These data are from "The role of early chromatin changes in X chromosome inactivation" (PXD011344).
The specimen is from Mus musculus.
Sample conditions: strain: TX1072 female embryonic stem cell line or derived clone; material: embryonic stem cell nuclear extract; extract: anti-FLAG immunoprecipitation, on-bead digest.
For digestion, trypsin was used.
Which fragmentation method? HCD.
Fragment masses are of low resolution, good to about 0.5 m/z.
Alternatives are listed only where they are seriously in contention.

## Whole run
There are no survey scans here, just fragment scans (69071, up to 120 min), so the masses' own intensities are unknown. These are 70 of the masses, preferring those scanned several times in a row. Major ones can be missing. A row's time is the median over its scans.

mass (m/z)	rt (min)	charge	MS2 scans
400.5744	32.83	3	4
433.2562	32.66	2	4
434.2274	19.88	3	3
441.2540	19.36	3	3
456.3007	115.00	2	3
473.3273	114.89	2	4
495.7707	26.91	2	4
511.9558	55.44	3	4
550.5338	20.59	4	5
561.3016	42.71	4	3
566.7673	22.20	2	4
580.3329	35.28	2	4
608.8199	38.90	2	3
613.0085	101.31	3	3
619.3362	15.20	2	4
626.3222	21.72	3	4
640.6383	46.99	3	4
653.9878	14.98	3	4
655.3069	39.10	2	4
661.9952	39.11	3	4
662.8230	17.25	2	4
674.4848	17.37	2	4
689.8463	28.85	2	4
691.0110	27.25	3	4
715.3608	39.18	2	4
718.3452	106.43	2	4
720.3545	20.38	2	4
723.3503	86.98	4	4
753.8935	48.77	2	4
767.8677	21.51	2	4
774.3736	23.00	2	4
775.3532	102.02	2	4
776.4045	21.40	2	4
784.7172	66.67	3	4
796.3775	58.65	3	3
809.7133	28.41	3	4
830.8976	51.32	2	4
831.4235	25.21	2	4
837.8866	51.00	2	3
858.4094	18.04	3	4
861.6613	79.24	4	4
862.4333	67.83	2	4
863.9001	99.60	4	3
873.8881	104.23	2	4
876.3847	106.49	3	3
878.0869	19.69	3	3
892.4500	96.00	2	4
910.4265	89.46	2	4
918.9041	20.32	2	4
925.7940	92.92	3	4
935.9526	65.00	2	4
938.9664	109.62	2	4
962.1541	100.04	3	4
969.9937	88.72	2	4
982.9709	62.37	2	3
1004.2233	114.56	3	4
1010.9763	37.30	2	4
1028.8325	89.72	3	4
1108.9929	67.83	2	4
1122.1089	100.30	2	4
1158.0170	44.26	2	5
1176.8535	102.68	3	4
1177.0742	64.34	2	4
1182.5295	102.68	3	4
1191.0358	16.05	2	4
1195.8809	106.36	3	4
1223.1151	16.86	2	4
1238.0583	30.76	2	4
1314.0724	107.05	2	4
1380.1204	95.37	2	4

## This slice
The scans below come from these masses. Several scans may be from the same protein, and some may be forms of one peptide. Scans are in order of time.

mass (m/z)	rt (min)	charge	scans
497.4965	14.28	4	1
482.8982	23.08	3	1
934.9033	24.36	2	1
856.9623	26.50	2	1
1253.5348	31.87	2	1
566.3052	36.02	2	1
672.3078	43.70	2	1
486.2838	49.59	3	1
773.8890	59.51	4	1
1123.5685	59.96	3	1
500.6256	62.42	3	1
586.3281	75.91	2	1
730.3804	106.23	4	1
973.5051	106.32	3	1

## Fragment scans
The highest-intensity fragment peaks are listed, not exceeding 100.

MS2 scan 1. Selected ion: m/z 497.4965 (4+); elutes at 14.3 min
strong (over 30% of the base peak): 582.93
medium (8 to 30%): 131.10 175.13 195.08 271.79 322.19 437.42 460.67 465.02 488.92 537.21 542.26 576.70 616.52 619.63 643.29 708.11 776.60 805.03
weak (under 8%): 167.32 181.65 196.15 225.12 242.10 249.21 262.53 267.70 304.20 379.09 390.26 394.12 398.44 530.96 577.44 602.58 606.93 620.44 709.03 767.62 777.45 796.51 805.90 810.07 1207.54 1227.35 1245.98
Top hit: LQHGHSDRYHLTHTER, 99%
Source protein: Ott protein (Ott, Q62012)
Assignments: y1 at 175.13, b2-NH3 at 225.12, b2 at 242.10, y4++ at 271.79, y2 at 304.20, y5++ at 322.19, y10-H2O+++ at 437.42, y13+++ at 537.21, y4 at 542.26, y14-H2O+++ at 576.70, y14+++ at 582.93, y9++ at 606.93, b10++ at 616.52, y15-H2O+++ or y15-NH3+++ at 619.63, y5 at 643.29, y11++ at 708.11, y12++ at 776.60, y13++ at 805.03

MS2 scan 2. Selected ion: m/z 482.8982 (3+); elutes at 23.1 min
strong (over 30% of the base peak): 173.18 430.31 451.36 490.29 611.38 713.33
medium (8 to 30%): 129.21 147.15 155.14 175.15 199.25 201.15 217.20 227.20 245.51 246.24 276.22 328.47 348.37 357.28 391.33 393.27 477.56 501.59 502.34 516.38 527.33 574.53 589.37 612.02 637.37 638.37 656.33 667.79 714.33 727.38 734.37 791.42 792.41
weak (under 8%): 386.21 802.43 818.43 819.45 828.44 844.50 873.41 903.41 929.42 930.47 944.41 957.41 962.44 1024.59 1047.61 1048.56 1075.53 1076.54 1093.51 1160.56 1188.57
Top hit: SRADPEGPFPMSR, 99%
Source protein: Microtubule cross-linking factor 1 (Mtcl1, Q3UHU5)
Assignments: y1 at 175.15, b2-NH3 at 227.20, b7-H2O++ at 348.37, b7++ at 357.28, y3 at 393.27, b4 at 430.31, y4 at 490.29, b5 at 527.33, y5 at 637.37, b6 at 656.33, b7 at 713.33, b7 isotope at 714.33, y6 at 734.37, y7 at 791.42, y8-NH3 at 903.41, b9 at 957.41

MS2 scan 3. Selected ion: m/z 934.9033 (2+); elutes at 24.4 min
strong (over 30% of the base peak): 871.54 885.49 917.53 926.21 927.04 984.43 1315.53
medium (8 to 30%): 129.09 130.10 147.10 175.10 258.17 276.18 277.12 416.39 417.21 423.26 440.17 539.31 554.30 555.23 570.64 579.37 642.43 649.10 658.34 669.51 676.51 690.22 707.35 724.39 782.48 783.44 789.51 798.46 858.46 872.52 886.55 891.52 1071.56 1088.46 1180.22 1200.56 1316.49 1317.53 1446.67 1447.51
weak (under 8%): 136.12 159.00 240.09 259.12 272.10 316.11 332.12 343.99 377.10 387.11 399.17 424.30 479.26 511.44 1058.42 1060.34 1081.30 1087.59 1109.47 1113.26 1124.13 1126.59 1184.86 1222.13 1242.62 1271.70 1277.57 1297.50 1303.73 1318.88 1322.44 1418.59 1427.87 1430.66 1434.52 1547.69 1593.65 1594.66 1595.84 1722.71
Top hit: REGPVGGESDSEDMFEK, 99%
Source protein: Microtubule cross-linking factor 1 (Mtcl1, Q3UHU5)
Assignments: y1-H2O or a1 at 129.09, y1 at 147.10, a2 or y2-H2O at 258.17, y2 at 276.18, y3 or b4-NH3 at 423.26, b4 at 440.17, a5 at 511.44, b5 at 539.31, y4 at 554.30, y4 isotope at 555.23, b6-NH3 at 579.37, b13++ at 658.34, y5 at 669.51, b8 at 782.48, b8 isotope at 783.44, y6 at 798.46, y7 at 885.49, y7 isotope at 886.55, prec-H2O++ at 926.21, b10 at 984.43, b11 at 1071.56, y9 at 1087.59, b12 at 1200.56, b13-H2O at 1297.50, b13 at 1315.53, b13 isotope at 1316.49, a14 at 1418.59, b14 at 1446.67, b14 isotope at 1447.51, b15 at 1593.65, b16 at 1722.71

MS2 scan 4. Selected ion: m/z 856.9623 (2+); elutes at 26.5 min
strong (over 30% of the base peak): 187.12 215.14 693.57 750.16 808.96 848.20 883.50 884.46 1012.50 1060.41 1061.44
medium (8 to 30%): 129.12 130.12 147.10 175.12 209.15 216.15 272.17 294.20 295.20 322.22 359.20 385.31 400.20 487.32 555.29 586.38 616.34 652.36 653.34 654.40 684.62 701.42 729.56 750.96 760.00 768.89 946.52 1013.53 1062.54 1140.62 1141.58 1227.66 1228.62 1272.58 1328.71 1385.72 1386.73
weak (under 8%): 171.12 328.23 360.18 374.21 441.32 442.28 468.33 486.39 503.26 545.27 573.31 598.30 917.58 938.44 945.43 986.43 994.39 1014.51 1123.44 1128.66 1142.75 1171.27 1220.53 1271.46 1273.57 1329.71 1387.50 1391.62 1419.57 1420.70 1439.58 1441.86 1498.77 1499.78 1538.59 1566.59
Top hit: TILGTSKEPSLGEQPR, 99%
Source protein: Microtubule cross-linking factor 1 (Mtcl1, Q3UHU5)
Assignments: y1 at 175.12, a2 at 187.12, b2 at 215.14, y2 at 272.17, b3 at 328.23, b4 at 385.31, y3 at 400.20, b5-H2O at 468.33, b5 at 486.39, a6 at 545.27, b6-H2O at 555.29, b6 at 573.31, y5 at 586.38, y13++ at 693.57, b7 at 701.42, y14++ at 750.16, prec-H2O++ at 848.20, y8 at 883.50, y8 isotope at 884.46, y9-H2O at 994.39, y9 at 1012.50, y9 isotope at 1013.53, b10 at 1014.51, y10 at 1140.62, y10 isotope at 1141.58, y11 at 1227.66, y11 isotope at 1228.62, y12 at 1328.71, y12 isotope at 1329.71, y13 at 1385.72, y13 isotope at 1386.73, b14 at 1441.86, y14 at 1498.77, y14 isotope at 1499.78

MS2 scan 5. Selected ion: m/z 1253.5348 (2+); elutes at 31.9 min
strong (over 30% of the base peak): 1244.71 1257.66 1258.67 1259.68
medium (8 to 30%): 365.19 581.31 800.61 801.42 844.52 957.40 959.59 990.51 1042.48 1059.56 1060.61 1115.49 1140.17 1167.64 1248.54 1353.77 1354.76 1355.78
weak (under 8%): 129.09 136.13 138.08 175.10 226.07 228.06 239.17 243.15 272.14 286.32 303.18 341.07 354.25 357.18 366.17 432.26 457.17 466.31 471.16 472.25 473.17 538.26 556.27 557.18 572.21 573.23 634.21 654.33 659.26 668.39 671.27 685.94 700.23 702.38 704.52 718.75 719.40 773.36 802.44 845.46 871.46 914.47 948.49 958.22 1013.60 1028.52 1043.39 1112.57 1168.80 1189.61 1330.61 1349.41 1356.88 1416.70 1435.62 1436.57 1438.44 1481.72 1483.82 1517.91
Top hit: INHTDSSSDLSDCASEPLSDEQR, 99%
Source protein: Microtubule cross-linking factor 1 (Mtcl1, Q3UHU5)
Assignments: y1 at 175.10, y2 at 303.18, b3 at 365.19, b3 isotope at 366.17, y3 at 432.26, b4 at 466.31, b5 at 581.31, y5 at 634.21, b6 at 668.39, y7 at 844.52, y7 isotope at 845.46, b9 at 957.40, b9 isotope at 958.22, a10 or y9-H2O at 1042.48, y21++ at 1140.17, prec-H2O++ at 1244.71

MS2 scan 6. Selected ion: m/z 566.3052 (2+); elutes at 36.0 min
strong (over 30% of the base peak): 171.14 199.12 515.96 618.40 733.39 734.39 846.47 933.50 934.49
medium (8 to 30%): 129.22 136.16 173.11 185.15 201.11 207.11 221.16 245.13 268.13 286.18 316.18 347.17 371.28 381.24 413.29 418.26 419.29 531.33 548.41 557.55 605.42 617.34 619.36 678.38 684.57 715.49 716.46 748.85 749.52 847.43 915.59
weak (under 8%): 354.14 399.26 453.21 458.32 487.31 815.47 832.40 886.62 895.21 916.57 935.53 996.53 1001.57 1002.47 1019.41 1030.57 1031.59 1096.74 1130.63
Top hit: TPSLDSIAATR, 99%
Source protein: Angiomotin-like protein 2 (Amotl2, Q8K371)
Assignments: a2 at 171.14, b2 at 199.12, b3-H2O at 268.13, b3 at 286.18, y3 at 347.17, a4 at 371.28, b4-H2O at 381.24, b4 at 399.26, y4 at 418.26, y4 isotope at 419.29, y9-H2O++ at 458.32, y10++ at 515.96, y5 at 531.33, prec-H2O++ at 557.55, y6 at 618.40, y6 isotope at 619.36, y7-NH3 at 716.46, y7 at 733.39, y7 isotope at 734.39, y8 at 846.47, y8 isotope at 847.43, y9-H2O at 915.59, y9 at 933.50, y9 isotope at 934.49, y10 at 1030.57, y10 isotope at 1031.59

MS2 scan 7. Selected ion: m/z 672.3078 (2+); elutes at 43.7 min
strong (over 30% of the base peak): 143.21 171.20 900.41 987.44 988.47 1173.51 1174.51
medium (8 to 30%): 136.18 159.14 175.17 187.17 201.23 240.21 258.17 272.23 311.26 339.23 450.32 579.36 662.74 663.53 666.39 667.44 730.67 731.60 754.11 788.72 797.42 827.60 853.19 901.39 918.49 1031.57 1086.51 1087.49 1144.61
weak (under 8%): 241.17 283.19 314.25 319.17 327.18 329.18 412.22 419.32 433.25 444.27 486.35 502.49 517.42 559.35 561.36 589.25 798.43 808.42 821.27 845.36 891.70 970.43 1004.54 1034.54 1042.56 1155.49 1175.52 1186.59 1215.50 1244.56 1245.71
Top hit: AVSVSCMSEFQR, 99%
Source protein: Microtubule cross-linking factor 1 (Mtcl1, Q3UHU5)
Assignments: a2 at 143.21, b2 at 171.20, y1 at 175.17, b3-H2O at 240.21, b3 at 258.17, a4 at 329.18, b4-H2O at 339.23, y3-NH3 at 433.25, b5 at 444.27, y3 at 450.32, y4-H2O at 561.36, y4 at 579.36, prec-H2O++ at 663.53, y5 at 666.39, y5 isotope at 667.44, y6 at 797.42, y6 isotope at 798.43, y7 at 900.41, y7 isotope at 901.39, y8-NH3 at 970.43, y8 at 987.44, y8 isotope at 988.47, y9 at 1086.51, y9 isotope at 1087.49, y10-H2O at 1155.49, y10 at 1173.51, y10 isotope at 1174.51

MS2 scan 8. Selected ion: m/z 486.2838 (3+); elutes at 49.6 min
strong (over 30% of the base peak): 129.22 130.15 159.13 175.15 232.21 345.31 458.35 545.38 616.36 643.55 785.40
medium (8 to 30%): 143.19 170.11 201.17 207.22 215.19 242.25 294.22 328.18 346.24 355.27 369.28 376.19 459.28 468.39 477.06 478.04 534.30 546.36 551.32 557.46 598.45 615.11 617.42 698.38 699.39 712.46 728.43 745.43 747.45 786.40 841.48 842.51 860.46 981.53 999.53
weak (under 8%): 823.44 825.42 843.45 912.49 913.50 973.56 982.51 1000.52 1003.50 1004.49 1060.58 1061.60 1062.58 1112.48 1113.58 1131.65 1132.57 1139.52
Top hit: LKLVEEEASILGR, 99%
Source protein: Microtubule cross-linking factor 1 (Mtcl1, Q3UHU5)
Assignments: y1 at 175.15, y2-NH3 at 215.19, y2 at 232.21, b2 at 242.25, y3 at 345.31, b3 at 355.27, y4 at 458.35, y4 isotope at 459.28, y5 at 545.38, y5 isotope at 546.36, y6-H2O at 598.45, y6 at 616.36, y6 isotope at 617.42, b6 at 712.46, y7-NH3 at 728.43, y7 at 745.43, b7-H2O at 823.44, b7 at 841.48, b7 isotope at 842.51, b8 at 912.49, b8 isotope at 913.50, b9-H2O at 981.53, b9 at 999.53, b9 isotope at 1000.52, y9 at 1003.50, y9 isotope at 1004.49

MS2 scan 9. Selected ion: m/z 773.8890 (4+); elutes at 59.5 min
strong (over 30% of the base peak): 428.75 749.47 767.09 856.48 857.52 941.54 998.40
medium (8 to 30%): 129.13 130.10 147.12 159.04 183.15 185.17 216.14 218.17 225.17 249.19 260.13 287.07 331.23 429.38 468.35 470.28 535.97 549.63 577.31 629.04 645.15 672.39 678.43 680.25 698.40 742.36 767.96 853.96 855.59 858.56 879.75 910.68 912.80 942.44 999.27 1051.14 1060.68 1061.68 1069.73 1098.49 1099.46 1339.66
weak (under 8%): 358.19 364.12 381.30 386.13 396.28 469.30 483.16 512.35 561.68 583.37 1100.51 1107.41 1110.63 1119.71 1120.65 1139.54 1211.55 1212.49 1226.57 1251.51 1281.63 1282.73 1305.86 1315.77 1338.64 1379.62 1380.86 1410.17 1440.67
Top hit: FEPHQESGWLGDGVSKGPAASVPLQEELK, 90%
Source protein: Microtubule cross-linking factor 1 (Mtcl1, Q3UHU5)
Assignments: y1-H2O at 129.13, y1 at 147.12, imm W at 159.04, a2 at 249.19, y2 at 260.13, a4 at 483.16, b9++ at 549.63, y6-NH3 at 742.36, y7 at 856.48, y7 isotope at 857.52, y19++ at 941.54, y20++ at 998.40, b21-H2O++ at 1060.68, b21++ at 1069.73, b9 at 1098.49, b9 isotope at 1099.46, b10 at 1211.55, b10 isotope at 1212.49, b11-NH3 at 1251.51, y12 at 1281.63, y12 isotope at 1282.73, y13 at 1338.64, b13 at 1440.67

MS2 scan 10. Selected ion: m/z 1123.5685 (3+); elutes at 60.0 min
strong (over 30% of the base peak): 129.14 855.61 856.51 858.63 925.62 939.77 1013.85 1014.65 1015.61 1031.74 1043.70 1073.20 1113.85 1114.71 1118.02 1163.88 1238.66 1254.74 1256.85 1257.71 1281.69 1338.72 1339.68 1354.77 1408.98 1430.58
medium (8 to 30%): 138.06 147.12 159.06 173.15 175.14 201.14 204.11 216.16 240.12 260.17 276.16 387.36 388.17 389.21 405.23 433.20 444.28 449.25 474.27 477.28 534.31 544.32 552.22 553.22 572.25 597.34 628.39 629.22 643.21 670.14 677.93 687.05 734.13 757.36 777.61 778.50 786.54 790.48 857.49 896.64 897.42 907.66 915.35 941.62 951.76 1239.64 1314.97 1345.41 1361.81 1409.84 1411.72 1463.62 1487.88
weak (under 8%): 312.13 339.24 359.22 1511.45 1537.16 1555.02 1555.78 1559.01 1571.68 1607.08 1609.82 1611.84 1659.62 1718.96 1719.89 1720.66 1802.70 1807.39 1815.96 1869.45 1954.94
Top hit: FKFEPHQESGWLGDGVSKGPAASVPLQEELK via the M+1 peak, 65% / FKFEPHQ[Deamidated]ESGWLGDGVSKGPAASVPLQEELK, 20%
Source protein: Microtubule cross-linking factor 1 (Mtcl1, Q3UHU5)
Assignments (best match): y1-H2O at 129.14, y1 at 147.12, imm W at 159.06, y2 at 260.17, b2 at 276.16, y3 at 389.21, b3-H2O at 405.23, b4-H2O at 534.31, b4 at 552.22, b4 isotope at 553.22, y5-H2O or y19+++ at 628.39, y13++ at 670.14, y14++ at 734.13, y15++ at 777.61, b6 at 786.54, y17++ at 855.61, y7 at 856.51, y7 isotope at 857.49, b15++ at 858.63, b7-NH3 at 897.42, y27+++ at 939.77, y19++ at 941.62, b17++ at 951.76, b18++ at 1015.61, y29+++ at 1031.74, b8 or b19++ at 1043.70, b22++ at 1163.88, b24++ at 1256.85, y12 at 1281.69, y13 at 1338.72, y13 isotope at 1339.68, b26++ at 1361.81, y27++ at 1408.98, b29++ at 1555.02

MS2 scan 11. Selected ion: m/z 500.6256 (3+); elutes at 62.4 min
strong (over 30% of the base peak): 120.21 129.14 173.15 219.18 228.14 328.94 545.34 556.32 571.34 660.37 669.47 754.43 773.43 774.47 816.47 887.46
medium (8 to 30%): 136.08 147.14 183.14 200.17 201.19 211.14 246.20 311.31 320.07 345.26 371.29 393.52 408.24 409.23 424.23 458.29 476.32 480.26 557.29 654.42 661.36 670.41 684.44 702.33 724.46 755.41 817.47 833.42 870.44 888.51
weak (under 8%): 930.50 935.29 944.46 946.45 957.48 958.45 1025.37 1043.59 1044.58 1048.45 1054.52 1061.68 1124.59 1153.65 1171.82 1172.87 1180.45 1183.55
Top hit: SLKQNIFLFYVK, 99%
Source protein: Microtubule cross-linking factor 1 (Mtcl1, Q3UHU5)
Assignments: imm F at 120.21, y1-H2O at 129.14, imm Y at 136.08, y1 at 147.14, a2 at 173.15, b2-H2O at 183.14, y2-H2O at 228.14, y2 at 246.20, y3 at 409.23, y4 at 556.32, b5 at 571.34, y5 at 669.47, y5 isotope at 670.41, b6 at 684.44, y6 at 816.47, y6 isotope at 817.47, b8 at 944.46, y8 at 1043.59

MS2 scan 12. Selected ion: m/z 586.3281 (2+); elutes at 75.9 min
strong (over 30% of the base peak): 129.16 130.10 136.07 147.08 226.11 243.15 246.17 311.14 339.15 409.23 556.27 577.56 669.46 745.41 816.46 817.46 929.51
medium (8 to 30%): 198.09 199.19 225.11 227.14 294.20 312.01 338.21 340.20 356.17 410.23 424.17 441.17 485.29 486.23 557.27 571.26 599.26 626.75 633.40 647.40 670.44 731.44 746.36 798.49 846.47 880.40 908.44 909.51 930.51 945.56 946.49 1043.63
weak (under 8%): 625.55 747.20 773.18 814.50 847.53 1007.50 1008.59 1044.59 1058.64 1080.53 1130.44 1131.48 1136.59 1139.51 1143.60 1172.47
Relative to scan 11, the neutral mass is about 328.21 Da lighter. Recurring here: scan 11's y1, y2, y3, y4, y5, y6 and y8. Shifted by that mass: scan 11's b5 to 243.15 (b2 here), b6 to 356.17 (b3 here).
Top hit: QNIFLFYVK, 99%
Source protein: Microtubule cross-linking factor 1 (Mtcl1, Q3UHU5)
Assignments: y1-H2O at 129.16, imm Y at 136.07, y1 at 147.08, b2-H2O at 225.11, b2-NH3 at 226.11, b2 at 243.15, y2 at 246.17, b3-H2O at 338.21, b3-NH3 at 339.15, b3 at 356.17, y3 at 409.23, y3 isotope at 410.23, b4-H2O at 485.29, b4-NH3 at 486.23, y4 at 556.27, y4 isotope at 557.27, prec-H2O++ at 577.56, b5-NH3 at 599.26, y5 at 669.46, y5 isotope at 670.44, b6-H2O at 745.41, y6 at 816.46, y6 isotope at 817.46, b7-H2O at 908.44, b7-H2O isotope at 909.51, y7 at 929.51, y7 isotope at 930.51, b8-H2O at 1007.50, b8-NH3 at 1008.59, y8 at 1043.63, y8 isotope at 1044.59

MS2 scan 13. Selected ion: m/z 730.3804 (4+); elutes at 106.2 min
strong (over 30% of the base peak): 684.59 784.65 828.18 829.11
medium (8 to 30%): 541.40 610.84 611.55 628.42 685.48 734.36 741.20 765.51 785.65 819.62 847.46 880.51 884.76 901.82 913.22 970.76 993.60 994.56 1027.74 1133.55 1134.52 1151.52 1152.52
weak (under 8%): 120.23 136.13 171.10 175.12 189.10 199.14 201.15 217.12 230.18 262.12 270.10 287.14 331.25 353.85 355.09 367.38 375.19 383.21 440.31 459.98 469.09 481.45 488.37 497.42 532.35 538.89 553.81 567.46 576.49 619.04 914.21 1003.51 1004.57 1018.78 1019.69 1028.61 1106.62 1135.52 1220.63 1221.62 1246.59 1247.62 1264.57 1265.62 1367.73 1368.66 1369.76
Top hit: ESPVHTTINDGLSSLFNIIDHSPIGVR, 99%
Source protein: Microtubule cross-linking factor 1 (Mtcl1, Q3UHU5)
Assignments: imm F at 120.23, y1 at 175.12, a2 at 189.10, b2-H2O at 199.14, b2 at 217.12, y3 at 331.25, y9++ at 497.42, b5-H2O at 532.35, y5 at 541.40, b11++ at 576.49, y11++ at 610.84, y6 at 628.42, y12++ at 684.59, b7-H2O at 734.36, y13++ at 741.20, y7 at 765.51, y14++ at 784.65, y15++ at 828.18, b8-H2O at 847.46, y8 at 880.51, y16++ at 884.76, y25+++ at 901.82, y17++ at 913.22, y18++ at 970.76, y9 at 993.60, y9 isotope at 994.56, y19++ at 1027.74, y10 at 1106.62, b11-H2O at 1133.55, b11 at 1151.52, b11 isotope at 1152.52, y11 at 1220.63, y11 isotope at 1221.62, b12-H2O at 1246.59, b12 at 1264.57, b12 isotope at 1265.62, y12 at 1367.73, y12 isotope at 1368.66

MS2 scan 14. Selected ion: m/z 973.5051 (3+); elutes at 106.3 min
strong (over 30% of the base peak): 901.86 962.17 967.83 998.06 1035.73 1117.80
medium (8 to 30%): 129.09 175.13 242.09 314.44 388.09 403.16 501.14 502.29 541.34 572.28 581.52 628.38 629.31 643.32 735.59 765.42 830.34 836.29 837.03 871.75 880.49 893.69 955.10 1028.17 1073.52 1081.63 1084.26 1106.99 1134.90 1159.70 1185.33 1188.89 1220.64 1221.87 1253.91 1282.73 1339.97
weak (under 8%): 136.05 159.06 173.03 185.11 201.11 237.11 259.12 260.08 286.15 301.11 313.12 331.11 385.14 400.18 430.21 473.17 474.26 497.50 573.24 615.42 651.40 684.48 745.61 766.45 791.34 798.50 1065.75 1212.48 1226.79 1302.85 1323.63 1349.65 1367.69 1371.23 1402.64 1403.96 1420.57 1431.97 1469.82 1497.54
Same neutral mass as scan 13, at another charge and at about the same time. Shared peaks include that scan's y6, y7, y8, y9++, y11, y12, y12++ and y25+++.
Top hit: ESPVHTTINDGLSSLFNIIDHSPIGVR, 99%
Source protein: Microtubule cross-linking factor 1 (Mtcl1, Q3UHU5)
Assignments: y1 at 175.13, a3 at 286.15, y3-H2O at 313.12, y3 at 331.11, y9++ at 497.50, y5 at 541.34, y6 at 628.38, y6 isotope at 629.31, b6 at 651.40, y12++ at 684.48, y7 at 765.42, y7 isotope at 766.45, y23+++ at 836.29, y8 at 880.49, y25+++ at 901.86, prec-H2O+++ at 967.83, y20++ at 1084.26, y21++ at 1134.90, y22++ at 1185.33, y11 at 1220.64, y23++ at 1253.91, y12-H2O at 1349.65, y12 at 1367.69, b14-H2O at 1420.57

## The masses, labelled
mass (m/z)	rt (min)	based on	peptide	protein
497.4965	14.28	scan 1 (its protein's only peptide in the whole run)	LQHGHSDRYHLTHTER	Ott (rests on one peptide)
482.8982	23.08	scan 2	SRADPEGPFPMSR	Mtcl1
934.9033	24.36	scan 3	REGPVGGESDSEDMFEK	Mtcl1
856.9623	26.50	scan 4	TILGTSKEPSLGEQPR	Mtcl1
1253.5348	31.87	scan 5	INHTDSSSDLSDCASEPLSDEQR	Mtcl1
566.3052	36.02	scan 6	TPSLDSIAATR	Amotl2
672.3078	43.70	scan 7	AVSVSCMSEFQR	Mtcl1
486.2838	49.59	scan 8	LKLVEEEASILGR	Mtcl1
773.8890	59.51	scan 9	FEPHQESGWLGDGVSKGPAASVPLQEELK	Mtcl1
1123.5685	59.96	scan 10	FKFEPHQESGWLGDGVSKGPAASVPLQEELK via the M+1 peak (modification uncertain)	Mtcl1
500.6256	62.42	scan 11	SLKQNIFLFYVK	Mtcl1
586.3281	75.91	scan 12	QNIFLFYVK	Mtcl1
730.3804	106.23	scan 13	ESPVHTTINDGLSSLFNIIDHSPIGVR	Mtcl1
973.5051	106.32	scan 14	ESPVHTTINDGLSSLFNIIDHSPIGVR	Mtcl1

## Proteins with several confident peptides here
- Scans 2, 3, 4, 5, 7, 8, 9, 10, 11, 12, 13 and 14: 11 peptides of Microtubule cross-linking factor 1 (Mtcl1, Q3UHU5). These scans cover residues 195-217, 303-318, 563-575, 661-691, 760-776, 1023-1034, 1369-1380, 1519-1531 and 1745-1771 of its 1945 residues.